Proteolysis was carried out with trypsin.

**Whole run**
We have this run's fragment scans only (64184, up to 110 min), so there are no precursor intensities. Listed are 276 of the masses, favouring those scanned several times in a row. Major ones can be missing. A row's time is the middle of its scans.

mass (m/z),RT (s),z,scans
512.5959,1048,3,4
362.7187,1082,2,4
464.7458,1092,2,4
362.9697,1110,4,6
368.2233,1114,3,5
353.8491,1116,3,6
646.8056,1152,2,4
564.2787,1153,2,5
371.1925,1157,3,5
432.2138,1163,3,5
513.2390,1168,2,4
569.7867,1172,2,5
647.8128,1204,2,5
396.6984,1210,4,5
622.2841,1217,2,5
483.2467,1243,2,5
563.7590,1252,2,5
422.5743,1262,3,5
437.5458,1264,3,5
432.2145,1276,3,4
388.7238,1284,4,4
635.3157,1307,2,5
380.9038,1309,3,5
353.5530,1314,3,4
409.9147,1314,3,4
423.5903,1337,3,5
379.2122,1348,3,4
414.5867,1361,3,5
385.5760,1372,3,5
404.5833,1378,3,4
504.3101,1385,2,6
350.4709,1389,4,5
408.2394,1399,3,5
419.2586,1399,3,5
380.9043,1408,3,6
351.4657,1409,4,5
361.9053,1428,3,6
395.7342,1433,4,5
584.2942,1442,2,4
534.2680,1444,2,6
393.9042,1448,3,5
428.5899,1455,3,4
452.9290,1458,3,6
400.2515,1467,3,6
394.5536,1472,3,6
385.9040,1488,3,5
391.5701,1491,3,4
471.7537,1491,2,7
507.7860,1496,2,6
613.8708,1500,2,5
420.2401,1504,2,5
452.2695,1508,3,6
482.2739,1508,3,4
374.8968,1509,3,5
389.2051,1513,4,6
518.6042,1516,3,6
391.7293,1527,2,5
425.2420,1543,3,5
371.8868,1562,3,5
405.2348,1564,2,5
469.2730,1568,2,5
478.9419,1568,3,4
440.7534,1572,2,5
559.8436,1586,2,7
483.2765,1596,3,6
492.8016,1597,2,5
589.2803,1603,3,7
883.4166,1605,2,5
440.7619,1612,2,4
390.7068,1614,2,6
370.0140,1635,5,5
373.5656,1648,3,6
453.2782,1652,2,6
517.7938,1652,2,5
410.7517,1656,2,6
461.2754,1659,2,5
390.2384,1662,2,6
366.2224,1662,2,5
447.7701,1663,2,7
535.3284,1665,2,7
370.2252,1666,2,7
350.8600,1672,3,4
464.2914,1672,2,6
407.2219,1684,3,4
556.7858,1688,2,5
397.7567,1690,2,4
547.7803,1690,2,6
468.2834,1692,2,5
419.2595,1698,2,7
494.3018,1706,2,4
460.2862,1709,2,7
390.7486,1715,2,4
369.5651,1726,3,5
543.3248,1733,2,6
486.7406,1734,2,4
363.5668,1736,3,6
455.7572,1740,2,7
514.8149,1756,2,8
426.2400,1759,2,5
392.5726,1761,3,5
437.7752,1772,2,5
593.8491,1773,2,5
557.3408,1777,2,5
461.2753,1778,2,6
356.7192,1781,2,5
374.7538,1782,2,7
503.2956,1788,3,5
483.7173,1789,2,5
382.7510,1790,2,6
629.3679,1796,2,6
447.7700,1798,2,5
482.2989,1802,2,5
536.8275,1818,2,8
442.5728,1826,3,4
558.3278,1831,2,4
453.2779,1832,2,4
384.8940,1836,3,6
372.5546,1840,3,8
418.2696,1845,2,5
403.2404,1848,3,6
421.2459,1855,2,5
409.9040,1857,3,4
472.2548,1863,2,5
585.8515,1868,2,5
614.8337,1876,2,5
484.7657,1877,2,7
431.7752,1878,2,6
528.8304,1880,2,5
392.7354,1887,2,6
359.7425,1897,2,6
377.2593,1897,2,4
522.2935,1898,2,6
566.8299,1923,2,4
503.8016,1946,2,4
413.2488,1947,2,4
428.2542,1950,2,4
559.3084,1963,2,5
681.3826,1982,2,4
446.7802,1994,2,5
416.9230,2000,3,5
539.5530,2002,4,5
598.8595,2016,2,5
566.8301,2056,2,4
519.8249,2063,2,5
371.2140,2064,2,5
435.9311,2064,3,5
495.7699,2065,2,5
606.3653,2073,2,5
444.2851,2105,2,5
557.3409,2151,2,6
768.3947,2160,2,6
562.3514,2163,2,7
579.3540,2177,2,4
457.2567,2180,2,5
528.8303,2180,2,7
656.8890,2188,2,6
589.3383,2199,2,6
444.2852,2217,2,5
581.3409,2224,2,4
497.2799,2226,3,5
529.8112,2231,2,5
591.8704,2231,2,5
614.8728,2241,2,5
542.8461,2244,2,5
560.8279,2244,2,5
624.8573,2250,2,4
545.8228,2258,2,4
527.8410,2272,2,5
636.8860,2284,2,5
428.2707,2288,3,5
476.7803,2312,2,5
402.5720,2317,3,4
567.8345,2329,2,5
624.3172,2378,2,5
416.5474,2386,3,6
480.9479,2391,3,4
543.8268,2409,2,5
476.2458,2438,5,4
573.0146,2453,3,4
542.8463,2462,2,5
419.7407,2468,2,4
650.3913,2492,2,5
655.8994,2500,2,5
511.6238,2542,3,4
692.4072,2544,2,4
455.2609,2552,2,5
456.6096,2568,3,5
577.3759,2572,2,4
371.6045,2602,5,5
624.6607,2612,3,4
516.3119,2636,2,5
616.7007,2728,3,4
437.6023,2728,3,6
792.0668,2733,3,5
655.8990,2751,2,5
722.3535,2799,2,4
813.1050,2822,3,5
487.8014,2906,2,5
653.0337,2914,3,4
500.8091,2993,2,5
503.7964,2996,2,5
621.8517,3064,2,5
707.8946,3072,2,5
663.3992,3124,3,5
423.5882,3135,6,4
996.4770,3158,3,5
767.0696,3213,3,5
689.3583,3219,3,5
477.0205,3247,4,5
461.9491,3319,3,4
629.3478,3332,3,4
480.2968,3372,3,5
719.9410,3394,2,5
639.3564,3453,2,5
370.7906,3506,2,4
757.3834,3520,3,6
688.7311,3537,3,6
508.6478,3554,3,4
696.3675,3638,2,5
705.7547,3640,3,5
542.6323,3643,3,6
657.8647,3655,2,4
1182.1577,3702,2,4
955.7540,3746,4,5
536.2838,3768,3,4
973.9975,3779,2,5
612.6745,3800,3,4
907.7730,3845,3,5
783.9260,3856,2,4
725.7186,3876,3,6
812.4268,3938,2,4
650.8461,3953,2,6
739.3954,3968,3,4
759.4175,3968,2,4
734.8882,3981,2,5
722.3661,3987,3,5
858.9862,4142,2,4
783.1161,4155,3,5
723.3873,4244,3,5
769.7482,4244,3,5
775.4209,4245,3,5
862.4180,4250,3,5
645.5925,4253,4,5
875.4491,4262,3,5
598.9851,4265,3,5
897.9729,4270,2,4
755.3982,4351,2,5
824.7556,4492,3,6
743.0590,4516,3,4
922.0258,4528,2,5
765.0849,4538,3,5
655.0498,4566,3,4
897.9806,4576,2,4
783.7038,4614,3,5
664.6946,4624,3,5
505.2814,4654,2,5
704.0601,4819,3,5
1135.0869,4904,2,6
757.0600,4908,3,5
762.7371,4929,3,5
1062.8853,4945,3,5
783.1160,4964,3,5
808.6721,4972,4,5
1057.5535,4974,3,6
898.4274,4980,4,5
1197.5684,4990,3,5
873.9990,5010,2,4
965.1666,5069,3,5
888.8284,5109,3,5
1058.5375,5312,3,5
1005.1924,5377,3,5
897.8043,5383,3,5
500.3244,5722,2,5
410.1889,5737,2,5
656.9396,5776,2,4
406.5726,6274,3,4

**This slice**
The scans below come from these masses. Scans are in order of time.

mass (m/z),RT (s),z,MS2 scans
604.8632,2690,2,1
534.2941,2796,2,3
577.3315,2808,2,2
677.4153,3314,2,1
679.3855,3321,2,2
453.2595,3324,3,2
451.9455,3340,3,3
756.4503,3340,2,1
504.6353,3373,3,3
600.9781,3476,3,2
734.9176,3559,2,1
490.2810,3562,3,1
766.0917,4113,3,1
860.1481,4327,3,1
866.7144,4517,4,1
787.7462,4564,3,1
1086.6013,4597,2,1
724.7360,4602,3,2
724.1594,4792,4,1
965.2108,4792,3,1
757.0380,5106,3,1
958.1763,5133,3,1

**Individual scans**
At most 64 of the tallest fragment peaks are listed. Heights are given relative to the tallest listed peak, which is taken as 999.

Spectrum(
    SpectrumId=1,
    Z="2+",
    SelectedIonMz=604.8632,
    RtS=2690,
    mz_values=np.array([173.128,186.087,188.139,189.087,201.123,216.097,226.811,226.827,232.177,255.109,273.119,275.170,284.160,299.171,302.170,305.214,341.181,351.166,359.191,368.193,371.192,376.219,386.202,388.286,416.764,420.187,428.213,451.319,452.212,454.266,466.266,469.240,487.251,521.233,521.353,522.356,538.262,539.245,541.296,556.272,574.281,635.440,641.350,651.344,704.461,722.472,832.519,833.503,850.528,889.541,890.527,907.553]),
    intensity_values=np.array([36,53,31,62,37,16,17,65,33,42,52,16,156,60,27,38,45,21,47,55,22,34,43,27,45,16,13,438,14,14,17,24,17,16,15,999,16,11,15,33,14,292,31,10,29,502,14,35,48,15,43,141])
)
Best match: TSLGQSIAK(+304.21)
Confidence in the match: 99%
Peak labels:
- 451.319: y1
- 522.356: y2
- 635.440: y3
- 722.472: y4
- 850.528: y5
- 907.553: y6
- 189.087: b2
- 302.170: b3
- 359.191: b4
- 487.251: b5
- 574.281: b6
- 704.461: y4-H2O
- 832.519: y5-H2O
- 833.503: y5-NH3
- 416.764: y5-H2O++
- 889.541: y6-H2O
- 890.527: y6-NH3
- 284.160: b3-H2O
- 341.181: b4-H2O
- 469.240: b5-H2O
- 556.272: b6-H2O
- 173.128: internal SL-CO
- 186.087: internal GQ
- 201.123: internal SL
- 216.097: internal QS
- 255.109: internal GQS-H2O
- 273.119: internal GQS
- 299.171: internal LGQ
- 386.202: internal SLGQ
- 305.214: tag ion

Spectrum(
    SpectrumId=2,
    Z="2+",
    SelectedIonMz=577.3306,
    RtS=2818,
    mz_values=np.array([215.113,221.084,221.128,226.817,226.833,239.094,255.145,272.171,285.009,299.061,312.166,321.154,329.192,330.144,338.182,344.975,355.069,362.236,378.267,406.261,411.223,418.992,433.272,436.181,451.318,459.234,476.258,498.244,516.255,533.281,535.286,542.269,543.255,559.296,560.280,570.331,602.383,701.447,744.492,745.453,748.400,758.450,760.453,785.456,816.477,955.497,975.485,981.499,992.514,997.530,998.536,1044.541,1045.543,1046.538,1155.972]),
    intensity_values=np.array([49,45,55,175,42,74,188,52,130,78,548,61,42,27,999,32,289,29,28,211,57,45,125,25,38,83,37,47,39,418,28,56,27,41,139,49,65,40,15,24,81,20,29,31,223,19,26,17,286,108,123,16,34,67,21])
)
Best match: (+304.21)-TPVVDYR
Confidence in the match: 85%
Alternatives: none of these (prob. 15%)
Peak labels:
- 338.182: y2
- 748.400: y6
- 406.261: b1
- 602.383: b3
- 701.447: b4
- 816.477: b5
- 321.154: y2-NH3
- 436.181: y3-NH3
- 378.267: a1
- 411.223: internal PVVD

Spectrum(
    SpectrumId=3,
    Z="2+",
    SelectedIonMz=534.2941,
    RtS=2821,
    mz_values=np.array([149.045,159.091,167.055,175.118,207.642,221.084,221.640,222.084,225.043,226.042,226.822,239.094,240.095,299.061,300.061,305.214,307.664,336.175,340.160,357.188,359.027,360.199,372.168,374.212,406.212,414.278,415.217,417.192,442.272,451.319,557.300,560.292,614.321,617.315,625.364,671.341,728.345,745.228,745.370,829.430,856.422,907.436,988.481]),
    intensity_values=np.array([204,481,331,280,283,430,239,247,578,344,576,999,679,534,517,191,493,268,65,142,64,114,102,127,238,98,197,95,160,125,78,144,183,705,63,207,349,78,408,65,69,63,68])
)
Best match: no reliable match
A peptide near this m/z would explain some peaks: (+304.21)-HGDGWQGWQAR (3+, m/z 534.60): y1 175.118, y3 374.212, y4 560.292, b3 614.321, y5 617.315, b4 671.341, y6 745.370, y8 988.481

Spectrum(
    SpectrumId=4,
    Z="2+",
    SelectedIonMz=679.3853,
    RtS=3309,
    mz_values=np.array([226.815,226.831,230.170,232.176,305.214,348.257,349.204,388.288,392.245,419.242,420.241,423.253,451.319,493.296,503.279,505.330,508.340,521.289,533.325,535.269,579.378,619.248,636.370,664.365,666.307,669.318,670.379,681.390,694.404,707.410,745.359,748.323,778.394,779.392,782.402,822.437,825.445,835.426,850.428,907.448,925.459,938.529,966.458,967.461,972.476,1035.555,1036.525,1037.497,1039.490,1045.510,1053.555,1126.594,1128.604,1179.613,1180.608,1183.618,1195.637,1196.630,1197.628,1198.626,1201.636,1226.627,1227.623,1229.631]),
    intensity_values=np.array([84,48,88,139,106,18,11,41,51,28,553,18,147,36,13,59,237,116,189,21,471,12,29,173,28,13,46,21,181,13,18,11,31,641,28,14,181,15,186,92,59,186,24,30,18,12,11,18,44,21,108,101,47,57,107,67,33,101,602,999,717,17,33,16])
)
Best match: (+304.21)-DIMDAGK(+304.21)
Confidence in the match: 99%
Peak labels:
- 451.319: y1
- 508.340: y2
- 579.378: y3
- 694.404: y4
- 825.445: y5
- 938.529: y6
- 420.241: b1
- 533.325: b2
- 664.365: b3
- 779.392: b4
- 850.428: b5
- 907.448: b6
- 392.245: a1
- 505.330: a2
- 636.370: a3
- 822.437: a5
- 670.379: parent-H2O++
- 305.214: tag ion

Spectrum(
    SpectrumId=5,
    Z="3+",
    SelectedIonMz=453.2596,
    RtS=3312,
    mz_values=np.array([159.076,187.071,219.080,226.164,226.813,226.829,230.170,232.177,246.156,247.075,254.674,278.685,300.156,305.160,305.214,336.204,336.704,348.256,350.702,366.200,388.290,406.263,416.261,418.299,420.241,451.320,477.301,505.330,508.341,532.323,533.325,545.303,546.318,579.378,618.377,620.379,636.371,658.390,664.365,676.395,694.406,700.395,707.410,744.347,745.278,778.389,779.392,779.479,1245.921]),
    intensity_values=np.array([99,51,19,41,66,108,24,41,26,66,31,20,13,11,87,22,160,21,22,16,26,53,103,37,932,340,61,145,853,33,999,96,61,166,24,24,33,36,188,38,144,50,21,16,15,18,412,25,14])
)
Same neutral mass as scan 4, at another charge and at about the same time. Shared peaks include that scan's b1, b2, b3, b4, y1, y2, y3 and y4.
Best match: (+304.21)-DIMDAGK(+304.21)
Confidence in the match: 98%
Peak labels:
- 451.320: y1
- 226.164: y1++
- 508.341: y2
- 254.674: y2++
- 579.378: y3
- 694.406: y4
- 420.241: b1
- 533.325: b2
- 664.365: b3
- 779.392: b4
- 676.395: y4-H2O
- 505.330: a2
- 636.371: a3
- 159.076: internal DA-CO
- 187.071: internal DA
- 219.080: internal MD-CO
- 247.075: internal MD
- 305.214: tag ion

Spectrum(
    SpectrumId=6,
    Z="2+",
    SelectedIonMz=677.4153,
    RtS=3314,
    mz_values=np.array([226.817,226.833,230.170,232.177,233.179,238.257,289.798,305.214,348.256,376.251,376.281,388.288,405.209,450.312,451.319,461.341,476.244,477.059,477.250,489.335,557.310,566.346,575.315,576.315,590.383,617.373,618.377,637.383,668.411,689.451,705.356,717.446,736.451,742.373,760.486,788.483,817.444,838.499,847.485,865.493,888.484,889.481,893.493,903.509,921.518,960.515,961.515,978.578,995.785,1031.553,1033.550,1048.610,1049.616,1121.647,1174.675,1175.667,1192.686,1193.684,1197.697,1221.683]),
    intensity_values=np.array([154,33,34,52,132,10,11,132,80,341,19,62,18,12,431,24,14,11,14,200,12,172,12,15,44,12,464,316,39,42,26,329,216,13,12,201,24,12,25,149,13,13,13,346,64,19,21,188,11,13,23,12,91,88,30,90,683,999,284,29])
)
Best match: (+304.21)-ALEVADK(+304.21)
Confidence in the match: 99%
Peak labels:
- 451.319: y1
- 566.346: y2
- 637.383: y3
- 736.451: y4
- 865.493: y5
- 978.578: y6
- 376.251: b1
- 489.335: b2
- 618.377: b3
- 717.446: b4
- 788.483: b5
- 903.509: b6
- 847.485: y5-H2O
- 348.256: a1
- 461.341: a2
- 590.383: a3
- 689.451: a4
- 760.486: a5
- 668.411: parent-H2O++
- 305.214: tag ion

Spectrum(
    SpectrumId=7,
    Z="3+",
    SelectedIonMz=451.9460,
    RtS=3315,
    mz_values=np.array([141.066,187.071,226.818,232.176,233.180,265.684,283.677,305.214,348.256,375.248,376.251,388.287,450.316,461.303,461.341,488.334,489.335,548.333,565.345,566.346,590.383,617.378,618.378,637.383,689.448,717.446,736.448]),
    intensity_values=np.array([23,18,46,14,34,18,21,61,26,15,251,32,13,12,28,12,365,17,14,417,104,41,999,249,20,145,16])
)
The same neutral mass as scan 6, in a different charge state and at about the same time. Recurring here: that scan's b1, b2, b3, b4, y2, y3 and y4.
Best match: (+304.21)-ALEVADK(+304.21)
Confidence in the match: 98%
Peak labels:
- 566.346: y2
- 283.677: y2++
- 637.383: y3
- 736.448: y4
- 376.251: b1
- 489.335: b2
- 618.378: b3
- 717.446: b4
- 548.333: y2-H2O
- 348.256: a1
- 461.341: a2
- 590.383: a3
- 689.448: a4
- 187.071: internal AD
- 305.214: tag ion

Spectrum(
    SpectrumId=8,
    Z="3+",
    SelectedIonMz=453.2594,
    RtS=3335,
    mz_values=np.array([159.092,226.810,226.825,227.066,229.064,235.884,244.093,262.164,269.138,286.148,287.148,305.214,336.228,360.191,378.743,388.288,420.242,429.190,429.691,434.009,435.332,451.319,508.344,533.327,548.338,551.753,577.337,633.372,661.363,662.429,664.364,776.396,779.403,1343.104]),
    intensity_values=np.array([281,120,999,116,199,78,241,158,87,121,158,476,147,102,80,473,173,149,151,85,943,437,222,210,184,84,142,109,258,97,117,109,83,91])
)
Same neutral mass as scan 4, in a different charge state and at about the same time. Recurring here: that scan's b1, b2, b3, b4, y1 and y2.
Best match: (+304.21)-DIMDAGK(+304.21)
Confidence in the match: 99%
Peak labels:
- 451.319: y1
- 508.344: y2
- 420.242: b1
- 533.327: b2
- 664.364: b3
- 779.403: b4
- 305.214: tag ion

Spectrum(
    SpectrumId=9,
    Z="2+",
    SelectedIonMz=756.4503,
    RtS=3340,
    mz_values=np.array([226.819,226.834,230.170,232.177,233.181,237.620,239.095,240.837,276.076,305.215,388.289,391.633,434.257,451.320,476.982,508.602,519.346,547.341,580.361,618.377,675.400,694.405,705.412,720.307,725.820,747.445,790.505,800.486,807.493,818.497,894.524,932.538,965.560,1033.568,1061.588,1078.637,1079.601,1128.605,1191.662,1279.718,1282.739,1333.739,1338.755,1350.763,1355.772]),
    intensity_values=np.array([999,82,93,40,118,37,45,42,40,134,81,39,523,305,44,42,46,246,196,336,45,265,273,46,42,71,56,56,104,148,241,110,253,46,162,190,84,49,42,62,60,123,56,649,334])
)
Best match: (+304.21)-EIASLNEK(+304.21)
Confidence in the match: 65%
Alternatives: (+304.21)-ELASLNEK(+304.21) (prob. 35%)
The I/L forms fit the peaks equally well.
Peak labels (first sequence):
- 451.320: y1
- 580.361: y2
- 694.405: y3
- 807.493: y4
- 894.524: y5
- 965.560: y6
- 1078.637: y7
- 434.257: b1
- 547.341: b2
- 618.377: b3
- 705.412: b4
- 818.497: b5
- 932.538: b6
- 1061.588: b7
- 800.486: b5-H2O
- 519.346: a2
- 790.505: a5
- 747.445: parent-H2O++
- 305.215: tag ion

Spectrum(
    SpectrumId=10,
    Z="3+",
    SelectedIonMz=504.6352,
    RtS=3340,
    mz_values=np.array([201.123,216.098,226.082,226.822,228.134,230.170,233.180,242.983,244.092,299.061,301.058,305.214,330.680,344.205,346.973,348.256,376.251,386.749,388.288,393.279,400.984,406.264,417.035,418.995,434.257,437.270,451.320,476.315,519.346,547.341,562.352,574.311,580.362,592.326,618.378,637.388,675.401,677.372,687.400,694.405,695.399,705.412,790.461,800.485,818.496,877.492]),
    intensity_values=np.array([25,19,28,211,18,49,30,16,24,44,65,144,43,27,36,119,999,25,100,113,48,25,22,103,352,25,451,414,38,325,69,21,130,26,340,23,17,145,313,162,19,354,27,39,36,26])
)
Best match: (+304.21)-EIASLNEK(+304.21)
Confidence in the match: 65%
Alternatives: (+304.21)-ELASLNEK(+304.21) (prob. 35%)
The I/L forms fit the peaks equally well.
Peak labels (first sequence):
- 451.320: y1
- 580.362: y2
- 694.405: y3
- 434.257: b1
- 547.341: b2
- 618.378: b3
- 705.412: b4
- 818.496: b5
- 562.352: y2-H2O
- 677.372: y3-NH3
- 790.461: y4-NH3
- 877.492: y5-NH3
- 687.400: b4-H2O
- 800.485: b5-H2O
- 406.264: a1
- 519.346: a2
- 201.123: internal SL
- 216.098: internal NE-CO
- 226.082: internal NE-H2O
- 228.134: internal LN
- 244.092: internal NE
- 305.214: tag ion

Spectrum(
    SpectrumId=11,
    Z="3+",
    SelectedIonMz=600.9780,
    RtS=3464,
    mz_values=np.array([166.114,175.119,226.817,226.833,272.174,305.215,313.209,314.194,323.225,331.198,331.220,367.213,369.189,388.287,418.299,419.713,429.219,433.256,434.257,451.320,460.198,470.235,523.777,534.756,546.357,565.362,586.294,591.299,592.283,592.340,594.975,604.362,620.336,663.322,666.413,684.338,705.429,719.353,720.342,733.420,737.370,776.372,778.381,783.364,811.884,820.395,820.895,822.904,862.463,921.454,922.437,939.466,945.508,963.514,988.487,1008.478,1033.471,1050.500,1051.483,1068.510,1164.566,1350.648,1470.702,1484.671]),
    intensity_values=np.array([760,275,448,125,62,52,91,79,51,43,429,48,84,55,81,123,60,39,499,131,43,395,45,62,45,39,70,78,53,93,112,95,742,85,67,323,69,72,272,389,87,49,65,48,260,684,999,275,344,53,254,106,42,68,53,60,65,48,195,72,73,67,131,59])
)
Best match: (+304.21)-EWLETTGAYDRR
Confidence in the match: 99%
Peak labels:
- 175.119: y1
- 331.220: y2
- 166.114: y2++
- 737.370: y6
- 369.189: y6++
- 419.713: y7++
- 939.466: y8
- 470.235: y8++
- 1068.510: y9
- 534.756: y9++
- 591.299: y10++
- 684.338: y11++
- 434.257: b1
- 620.336: b2
- 733.420: b3
- 862.463: b4
- 963.514: b5
- 1470.702: b10
- 313.209: y2-H2O
- 314.194: y2-NH3
- 429.219: y3-NH3
- 592.283: y4-NH3
- 663.322: y5-NH3
- 719.353: y6-H2O
- 720.342: y6-NH3
- 921.454: y8-H2O
- 922.437: y8-NH3
- 1050.500: y9-H2O
- 1051.483: y9-NH3
- 1164.566: y10-NH3
- 1350.648: y11-NH3
- 945.508: b5-H2O
- 592.340: a2
- 705.429: a3
- 594.975: parent-H2O+++
- 305.215: tag ion

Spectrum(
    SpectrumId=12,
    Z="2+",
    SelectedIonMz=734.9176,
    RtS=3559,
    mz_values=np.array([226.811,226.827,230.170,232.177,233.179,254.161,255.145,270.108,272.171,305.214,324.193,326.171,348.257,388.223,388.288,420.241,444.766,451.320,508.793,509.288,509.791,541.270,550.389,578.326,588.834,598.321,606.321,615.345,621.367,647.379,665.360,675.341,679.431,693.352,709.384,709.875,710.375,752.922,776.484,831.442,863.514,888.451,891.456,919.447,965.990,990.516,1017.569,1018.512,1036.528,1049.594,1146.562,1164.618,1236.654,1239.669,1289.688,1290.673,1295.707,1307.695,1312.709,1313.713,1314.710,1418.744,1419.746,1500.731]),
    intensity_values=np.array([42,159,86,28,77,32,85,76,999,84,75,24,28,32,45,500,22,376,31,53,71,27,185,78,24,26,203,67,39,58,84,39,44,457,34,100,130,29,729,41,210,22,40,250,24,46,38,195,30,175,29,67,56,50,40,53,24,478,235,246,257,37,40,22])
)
Best match: (+304.21)-DWSPEVK(+304.21)
Confidence in the match: 99%
Peak labels:
- 451.320: y1
- 550.389: y2
- 679.431: y3
- 776.484: y4
- 863.514: y5
- 1049.594: y6
- 420.241: b1
- 606.321: b2
- 693.352: b3
- 919.447: b5
- 1018.512: b6
- 675.341: b3-H2O
- 578.326: a2
- 665.360: a3
- 891.456: a5
- 990.516: a6
- 326.171: internal PEV
- 305.214: tag ion

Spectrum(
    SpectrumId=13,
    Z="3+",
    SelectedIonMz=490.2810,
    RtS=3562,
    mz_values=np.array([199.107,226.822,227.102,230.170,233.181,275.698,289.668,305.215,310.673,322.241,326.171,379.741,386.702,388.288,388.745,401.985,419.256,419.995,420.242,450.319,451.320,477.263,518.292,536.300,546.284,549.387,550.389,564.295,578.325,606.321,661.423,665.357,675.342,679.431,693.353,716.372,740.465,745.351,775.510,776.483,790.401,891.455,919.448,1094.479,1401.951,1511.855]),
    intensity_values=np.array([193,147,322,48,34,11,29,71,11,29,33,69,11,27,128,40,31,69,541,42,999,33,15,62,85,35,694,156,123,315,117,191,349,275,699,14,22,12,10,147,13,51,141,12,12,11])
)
The same neutral mass as scan 12, at another charge and at about the same time. Shared peaks include that scan's b1, b2, b3, b5, y1, y2, y3 and y4.
Best match: (+304.21)-DWSPEVK(+304.21)
Confidence in the match: 99%
Peak labels:
- 451.320: y1
- 550.389: y2
- 275.698: y2++
- 679.431: y3
- 776.483: y4
- 388.745: y4++
- 420.242: b1
- 606.321: b2
- 693.353: b3
- 790.401: b4
- 919.448: b5
- 661.423: y3-H2O
- 379.741: y4-H2O++
- 675.342: b3-H2O
- 578.325: a2
- 665.357: a3
- 891.455: a5
- 199.107: internal PE-CO
- 227.102: internal PE
- 326.171: internal PEV
- 305.215: tag ion

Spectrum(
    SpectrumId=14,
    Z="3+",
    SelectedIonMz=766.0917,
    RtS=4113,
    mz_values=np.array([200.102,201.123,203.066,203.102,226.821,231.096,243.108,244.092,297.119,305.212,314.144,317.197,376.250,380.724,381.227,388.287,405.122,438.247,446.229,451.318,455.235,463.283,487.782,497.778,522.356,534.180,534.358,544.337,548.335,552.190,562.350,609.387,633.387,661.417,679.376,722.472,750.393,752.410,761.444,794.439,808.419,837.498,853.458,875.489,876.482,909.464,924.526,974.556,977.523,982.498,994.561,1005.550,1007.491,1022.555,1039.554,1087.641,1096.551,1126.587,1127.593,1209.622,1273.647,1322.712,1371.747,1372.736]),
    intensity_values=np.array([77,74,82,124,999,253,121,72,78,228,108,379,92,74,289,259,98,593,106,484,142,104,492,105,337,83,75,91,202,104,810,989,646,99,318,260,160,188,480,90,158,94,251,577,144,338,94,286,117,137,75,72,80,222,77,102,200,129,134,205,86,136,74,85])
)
Best match: (+304.21)-ASVAQNVILNETK(+304.21)DDA
Confidence in the match: 99%
Peak labels:
- 752.410: y4
- 853.458: y5
- 982.498: y6
- 1096.551: y7
- 1209.622: y8
- 1322.712: y9
- 376.250: b1
- 463.283: b2
- 562.350: b3
- 633.387: b4
- 761.444: b5
- 875.489: b6
- 974.556: b7
- 1087.641: b8
- 544.337: b3-H2O
- 534.358: a3
- 314.144: internal AQN
- 305.212: tag ion

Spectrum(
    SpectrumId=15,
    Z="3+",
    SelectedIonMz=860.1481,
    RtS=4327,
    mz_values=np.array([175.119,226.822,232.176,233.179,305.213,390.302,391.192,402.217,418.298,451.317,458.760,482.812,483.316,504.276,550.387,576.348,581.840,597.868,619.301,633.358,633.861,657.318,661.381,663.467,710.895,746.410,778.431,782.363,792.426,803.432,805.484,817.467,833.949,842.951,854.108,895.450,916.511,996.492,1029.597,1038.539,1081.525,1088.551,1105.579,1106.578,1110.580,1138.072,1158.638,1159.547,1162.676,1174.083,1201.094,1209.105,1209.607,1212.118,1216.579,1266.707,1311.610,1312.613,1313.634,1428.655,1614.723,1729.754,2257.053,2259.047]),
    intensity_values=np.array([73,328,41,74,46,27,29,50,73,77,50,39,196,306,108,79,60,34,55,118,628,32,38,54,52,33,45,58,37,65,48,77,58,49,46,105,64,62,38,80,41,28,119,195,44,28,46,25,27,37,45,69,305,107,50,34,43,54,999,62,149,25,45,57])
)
Best match: (+304.21)-QNAQGIIELQGDSDAAIVK(+304.21)
Confidence in the match: 90%
Peak labels:
- 451.317: y1
- 550.387: y2
- 663.467: y3
- 710.895: y11++
- 746.410: b4
- 803.432: b5
- 916.511: b6
- 1029.597: b7
- 1158.638: b8
- 305.213: tag ion
Probably co-isolated: (+304.21)-LK(+304.21)DGEDPGYTLYDLSER (3+, m/z 860.45): y1 175.119, y3 391.192, y4 504.276, y5 619.301, y6 782.363, y7 895.450, y8 996.492, y10 1216.579, b6 1266.707, y11 1313.634, y12 1428.655, y14 1614.723, y15 1729.754

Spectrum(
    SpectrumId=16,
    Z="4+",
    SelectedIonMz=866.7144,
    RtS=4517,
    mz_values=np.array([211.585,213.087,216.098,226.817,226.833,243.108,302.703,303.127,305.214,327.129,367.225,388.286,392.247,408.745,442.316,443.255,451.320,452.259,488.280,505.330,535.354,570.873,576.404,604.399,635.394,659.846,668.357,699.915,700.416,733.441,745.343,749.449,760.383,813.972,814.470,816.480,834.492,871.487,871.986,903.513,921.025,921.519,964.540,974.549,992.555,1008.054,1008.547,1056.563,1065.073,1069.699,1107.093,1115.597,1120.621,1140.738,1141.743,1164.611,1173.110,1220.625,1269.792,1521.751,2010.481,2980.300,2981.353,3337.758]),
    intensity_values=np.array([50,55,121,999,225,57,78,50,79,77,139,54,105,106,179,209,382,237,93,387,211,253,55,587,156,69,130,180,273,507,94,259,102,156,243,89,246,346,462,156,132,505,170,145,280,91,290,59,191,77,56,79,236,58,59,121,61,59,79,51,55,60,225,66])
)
Best match: (+304.21)-SLVETSAQNTNSSVDEVEEAWK(+304.21)K(+304.21)
Confidence in the match: 99%
Peak labels:
- 451.320: y1
- 442.316: y2++
- 1069.699: y3
- 535.354: y3++
- 1140.738: y4
- 570.873: y4++
- 1269.792: y5
- 635.394: y5++
- 699.915: y6++
- 749.449: y7++
- 813.972: y8++
- 871.487: y9++
- 921.025: y10++
- 964.540: y11++
- 1008.054: y12++
- 1065.073: y13++
- 1115.597: y14++
- 392.247: b1
- 505.330: b2
- 604.399: b3
- 733.441: b4
- 834.492: b5
- 921.519: b6
- 992.555: b7
- 1120.621: b8
- 1056.563: y13-NH3++
- 1107.093: y14-NH3++
- 816.480: b5-H2O
- 903.513: b6-H2O
- 974.549: b7-H2O
- 576.404: a3
- 216.098: internal NT
- 243.108: internal QN
- 305.214: tag ion
- 700.416: y6++ isotope
- 814.470: y8++ isotope
- 871.986: y9++ isotope
- 1141.743: y4 isotope

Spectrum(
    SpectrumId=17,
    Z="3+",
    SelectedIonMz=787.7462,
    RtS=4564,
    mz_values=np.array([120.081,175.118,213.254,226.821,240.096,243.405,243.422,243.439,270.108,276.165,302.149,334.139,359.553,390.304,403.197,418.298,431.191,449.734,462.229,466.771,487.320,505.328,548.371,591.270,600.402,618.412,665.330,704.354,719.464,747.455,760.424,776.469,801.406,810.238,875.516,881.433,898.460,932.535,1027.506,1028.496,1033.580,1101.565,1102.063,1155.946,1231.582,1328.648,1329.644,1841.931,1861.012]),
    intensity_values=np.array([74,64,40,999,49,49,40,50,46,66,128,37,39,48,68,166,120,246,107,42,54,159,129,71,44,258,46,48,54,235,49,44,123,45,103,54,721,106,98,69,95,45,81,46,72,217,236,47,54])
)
Best match: (+304.21)-ISLEQGTPGFEPPLEGETR
Confidence in the match: 99%
Peak labels:
- 175.118: y1
- 276.165: y2
- 462.229: y4
- 591.270: y5
- 704.354: y6
- 801.406: y7
- 898.460: y8
- 449.734: y8++
- 1027.506: y9
- 1231.582: y11
- 1328.648: y12
- 418.298: b1
- 505.328: b2
- 618.412: b3
- 747.455: b4
- 875.516: b5
- 932.535: b6
- 1033.580: b7
- 881.433: y8-NH3
- 487.320: b2-H2O
- 600.402: b3-H2O
- 390.304: a1
- 719.464: a4
- 302.149: internal PGF
- 334.139: internal GFE
- 403.197: internal TPGF
- 431.191: internal PGFE
- 120.081: imm F
- 1329.644: y12 isotope

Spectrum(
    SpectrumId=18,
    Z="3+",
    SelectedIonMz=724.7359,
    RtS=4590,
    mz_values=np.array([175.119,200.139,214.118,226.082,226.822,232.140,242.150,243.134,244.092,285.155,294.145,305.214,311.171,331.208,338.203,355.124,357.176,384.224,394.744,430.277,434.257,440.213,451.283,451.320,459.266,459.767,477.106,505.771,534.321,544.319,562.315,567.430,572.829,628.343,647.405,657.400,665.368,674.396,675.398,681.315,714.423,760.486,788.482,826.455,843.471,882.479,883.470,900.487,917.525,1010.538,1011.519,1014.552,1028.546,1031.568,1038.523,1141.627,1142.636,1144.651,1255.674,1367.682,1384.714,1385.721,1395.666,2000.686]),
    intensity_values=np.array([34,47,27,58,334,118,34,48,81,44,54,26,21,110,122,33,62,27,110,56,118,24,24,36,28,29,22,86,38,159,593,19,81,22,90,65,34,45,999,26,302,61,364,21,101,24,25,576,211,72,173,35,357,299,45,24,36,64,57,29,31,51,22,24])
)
Best match: (+304.21)-EQLIENIQGEGINVVGR
Confidence in the match: 99%
Peak labels:
- 175.119: y1
- 232.140: y2
- 331.208: y3
- 430.277: y4
- 544.319: y5
- 657.400: y6
- 714.423: y7
- 843.471: y8
- 900.487: y9
- 1028.546: y10
- 1141.627: y11
- 1255.674: y12
- 628.343: y12++
- 1384.714: y13
- 434.257: b1
- 562.315: b2
- 675.398: b3
- 788.482: b4
- 917.525: b5
- 1031.568: b6
- 1144.651: b7
- 882.479: y9-H2O
- 1010.538: y10-H2O
- 1011.519: y10-NH3
- 505.771: y10-H2O++
- 1367.682: y13-NH3
- 534.321: a2
- 647.405: a3
- 760.486: a4
- 214.118: internal NV
- 226.082: internal EN-H2O
- 242.150: internal QL
- 243.134: internal IE
- 244.092: internal EN
- 285.155: internal GIN
- 357.176: internal IEN
- 384.224: internal GINV
- 305.214: tag ion
- 1385.721: y13 isotope

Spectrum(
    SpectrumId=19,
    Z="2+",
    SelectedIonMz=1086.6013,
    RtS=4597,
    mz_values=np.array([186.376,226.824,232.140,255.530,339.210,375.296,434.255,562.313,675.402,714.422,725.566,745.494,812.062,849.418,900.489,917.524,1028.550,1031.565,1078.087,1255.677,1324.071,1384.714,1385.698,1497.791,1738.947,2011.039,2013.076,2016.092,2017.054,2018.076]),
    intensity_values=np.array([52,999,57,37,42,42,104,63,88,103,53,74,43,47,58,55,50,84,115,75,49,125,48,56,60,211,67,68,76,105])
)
Same neutral mass as scan 18, in a different charge state and at about the same time. The peaks in common include that scan's b5, b6, y2, y7, y9, y10, y12 and y13.
Best match: (+304.21)-EQLIENIQGEGINVVGR
Confidence in the match: 99%
Peak labels:
- 232.140: y2
- 714.422: y7
- 900.489: y9
- 1028.550: y10
- 1255.677: y12
- 1384.714: y13
- 1497.791: y14
- 1738.947: y16
- 434.255: b1
- 562.313: b2
- 675.402: b3
- 917.524: b5
- 1031.565: b6
- 1078.087: parent-NH3++

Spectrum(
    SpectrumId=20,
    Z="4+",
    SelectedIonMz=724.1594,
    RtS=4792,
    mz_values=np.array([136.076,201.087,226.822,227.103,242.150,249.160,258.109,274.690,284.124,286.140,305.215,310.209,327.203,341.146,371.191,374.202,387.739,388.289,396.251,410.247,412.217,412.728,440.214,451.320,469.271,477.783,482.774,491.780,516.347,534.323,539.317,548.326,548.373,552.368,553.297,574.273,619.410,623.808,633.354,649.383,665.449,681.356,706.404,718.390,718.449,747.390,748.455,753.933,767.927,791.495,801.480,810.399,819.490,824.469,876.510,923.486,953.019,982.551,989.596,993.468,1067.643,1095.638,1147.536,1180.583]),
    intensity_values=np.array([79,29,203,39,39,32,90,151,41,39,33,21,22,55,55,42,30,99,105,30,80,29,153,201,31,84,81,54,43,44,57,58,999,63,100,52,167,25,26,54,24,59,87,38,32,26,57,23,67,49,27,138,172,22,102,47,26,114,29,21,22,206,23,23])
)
Best match: TK(+304.21)DGIYLPEGGVIQEIGAEAPK(+304.21)
Confidence in the match: 99%
Peak labels:
- 451.320: y1
- 548.373: y2
- 274.690: y2++
- 619.410: y3
- 310.209: y3++
- 748.455: y4
- 876.510: y6
- 989.596: y7
- 649.383: b3
- 706.404: b4
- 819.490: b5
- 410.247: b5++
- 982.551: b6
- 491.780: b6++
- 1095.638: b7
- 548.326: b7++
- 718.390: b11++
- 767.927: b12++
- 824.469: b13++
- 953.019: b15++
- 516.347: b2-H2O
- 801.480: b5-H2O
- 482.774: b6-H2O++
- 539.317: b7-H2O++
- 791.495: a5
- 1067.643: a7
- 201.087: internal AE
- 227.103: internal PE
- 242.150: internal IQ
- 258.109: internal QE
- 284.124: internal PEG
- 286.140: internal DGI
- 327.203: internal GGVI
- 341.146: internal PEGG
- 371.191: internal IQE
- 440.214: internal PEGGV
- 553.297: internal PEGGVI
- 136.076: imm Y
- 305.215: tag ion

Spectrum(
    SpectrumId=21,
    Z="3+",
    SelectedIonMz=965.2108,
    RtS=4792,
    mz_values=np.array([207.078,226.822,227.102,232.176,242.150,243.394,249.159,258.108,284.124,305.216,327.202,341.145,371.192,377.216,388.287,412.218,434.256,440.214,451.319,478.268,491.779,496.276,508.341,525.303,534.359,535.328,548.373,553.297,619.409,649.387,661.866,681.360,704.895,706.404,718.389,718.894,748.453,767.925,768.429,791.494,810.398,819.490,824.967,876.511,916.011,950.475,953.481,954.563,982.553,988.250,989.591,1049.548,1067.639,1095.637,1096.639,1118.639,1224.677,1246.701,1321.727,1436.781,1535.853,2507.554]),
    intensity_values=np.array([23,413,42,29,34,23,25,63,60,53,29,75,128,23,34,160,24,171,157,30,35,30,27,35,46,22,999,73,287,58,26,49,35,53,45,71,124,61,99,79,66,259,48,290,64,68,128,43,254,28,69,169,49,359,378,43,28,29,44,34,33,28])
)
Same neutral mass as scan 20, at another charge and at about the same time. Shared peaks include scan 20's b11++, b12++, y1, y2, y3, y4, y6 and y7.
Best match: TK(+304.21)DGIYLPEGGVIQEIGAEAPK(+304.21)
Confidence in the match: 99%
Peak labels:
- 451.319: y1
- 548.373: y2
- 619.409: y3
- 748.453: y4
- 876.511: y6
- 989.591: y7
- 1118.639: y8
- 1246.701: y9
- 534.359: b2
- 649.387: b3
- 706.404: b4
- 819.490: b5
- 982.553: b6
- 491.779: b6++
- 1095.637: b7
- 1321.727: b9
- 718.389: b11++
- 767.925: b12++
- 681.360: b10-NH3++
- 791.494: a5
- 954.563: a6
- 1067.639: a7
- 227.102: internal PE
- 242.150: internal IQ
- 258.108: internal QE
- 284.124: internal PEG
- 327.202: internal GGVI
- 341.145: internal PEGG
- 371.192: internal IQE
- 440.214: internal PEGGV
- 553.297: internal PEGGVI
- 305.216: tag ion
- 718.894: b11++ isotope
- 768.429: b12++ isotope
- 1096.639: b7 isotope

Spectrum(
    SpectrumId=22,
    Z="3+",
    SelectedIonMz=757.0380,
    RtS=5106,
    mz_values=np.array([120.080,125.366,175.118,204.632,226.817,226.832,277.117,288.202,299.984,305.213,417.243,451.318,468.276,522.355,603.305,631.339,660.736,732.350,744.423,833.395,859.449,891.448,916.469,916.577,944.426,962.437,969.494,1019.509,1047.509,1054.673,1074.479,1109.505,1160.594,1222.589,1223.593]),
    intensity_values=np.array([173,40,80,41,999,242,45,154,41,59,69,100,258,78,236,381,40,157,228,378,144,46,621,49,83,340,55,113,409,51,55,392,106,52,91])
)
Best match: (+304.21)-YYLN(+0.98)GMLFETEGEELR
Confidence in the match: 99%
Peak labels:
- 175.118: y1
- 288.202: y2
- 417.243: y3
- 603.305: y5
- 732.350: y6
- 833.395: y7
- 962.437: y8
- 1109.505: y9
- 1222.589: y10
- 468.276: b1
- 631.339: b2
- 744.423: b3
- 859.449: b4
- 916.469: b5
- 1047.509: b6
- 1160.594: b7
- 944.426: y8-H2O
- 1019.509: a6
- 277.117: internal FE
- 120.080: imm F
- 305.213: tag ion

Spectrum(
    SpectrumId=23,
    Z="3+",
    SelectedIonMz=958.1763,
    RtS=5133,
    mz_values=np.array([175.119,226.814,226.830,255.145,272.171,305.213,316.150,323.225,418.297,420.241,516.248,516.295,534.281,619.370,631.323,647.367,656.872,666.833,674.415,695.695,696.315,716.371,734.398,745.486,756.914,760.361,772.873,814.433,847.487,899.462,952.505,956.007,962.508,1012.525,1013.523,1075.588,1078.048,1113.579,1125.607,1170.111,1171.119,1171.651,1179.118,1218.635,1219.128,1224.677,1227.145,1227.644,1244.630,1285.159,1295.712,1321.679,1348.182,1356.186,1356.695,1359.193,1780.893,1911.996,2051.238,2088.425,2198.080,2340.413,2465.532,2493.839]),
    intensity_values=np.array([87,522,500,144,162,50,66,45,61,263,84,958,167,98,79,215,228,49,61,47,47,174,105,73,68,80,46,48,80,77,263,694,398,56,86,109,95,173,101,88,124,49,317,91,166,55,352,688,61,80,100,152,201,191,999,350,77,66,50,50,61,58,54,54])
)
Best match: (+304.21)-DNISLDLGNNAEAVILREDMLPR
Confidence in the match: 99%
Peak labels:
- 175.119: y1
- 272.171: y2
- 516.295: y4
- 631.323: y5
- 760.361: y6
- 656.872: y11++
- 756.914: y13++
- 899.462: y16++
- 956.007: y17++
- 1013.523: y18++
- 1113.579: y20++
- 1170.111: y21++
- 1227.145: y22++
- 420.241: b1
- 534.281: b2
- 647.367: b3
- 734.398: b4
- 847.487: b5
- 962.508: b6
- 1075.588: b7
- 1179.118: b19++
- 1244.630: b20++
- 255.145: y2-NH3
- 1012.525: y8-NH3
- 1125.607: y9-NH3
- 1224.677: y10-NH3
- 1295.712: y11-NH3
- 1780.893: y16-NH3
- 1218.635: y22-NH3++
- 619.370: a3
- 952.505: parent-NH3+++
- 316.150: internal SLD
- 305.213: tag ion
- 1219.128: y22-NH3++ isotope
- 1227.644: y22++ isotope

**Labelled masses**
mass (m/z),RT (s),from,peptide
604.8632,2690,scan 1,TSLGQSIAK(+304.21)
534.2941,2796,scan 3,no label
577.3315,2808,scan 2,(+304.21)-TPVVDYR
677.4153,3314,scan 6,(+304.21)-ALEVADK(+304.21)
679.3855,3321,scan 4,(+304.21)-DIMDAGK(+304.21)
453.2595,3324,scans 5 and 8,(+304.21)-DIMDAGK(+304.21)
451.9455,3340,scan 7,(+304.21)-ALEVADK(+304.21)
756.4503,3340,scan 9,(+304.21)-EIASLNEK(+304.21) (I or L uncertain)
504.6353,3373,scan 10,(+304.21)-EIASLNEK(+304.21) (I or L uncertain)
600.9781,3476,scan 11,(+304.21)-EWLETTGAYDRR
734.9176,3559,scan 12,(+304.21)-DWSPEVK(+304.21)
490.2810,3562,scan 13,(+304.21)-DWSPEVK(+304.21)
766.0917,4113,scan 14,(+304.21)-ASVAQNVILNETK(+304.21)DDA
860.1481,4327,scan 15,(+304.21)-QNAQGIIELQGDSDAAIVK(+304.21)
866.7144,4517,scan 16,(+304.21)-SLVETSAQNTNSSVDEVEEAWK(+304.21)K(+304.21)
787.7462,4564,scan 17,(+304.21)-ISLEQGTPGFEPPLEGETR
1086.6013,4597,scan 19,(+304.21)-EQLIENIQGEGINVVGR
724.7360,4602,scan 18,(+304.21)-EQLIENIQGEGINVVGR
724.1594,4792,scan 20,TK(+304.21)DGIYLPEGGVIQEIGAEAPK(+304.21)
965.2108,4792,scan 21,TK(+304.21)DGIYLPEGGVIQEIGAEAPK(+304.21)
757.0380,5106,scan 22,(+304.21)-YYLN(+0.98)GMLFETEGEELR
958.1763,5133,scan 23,(+304.21)-DNISLDLGNNAEAVILREDMLPR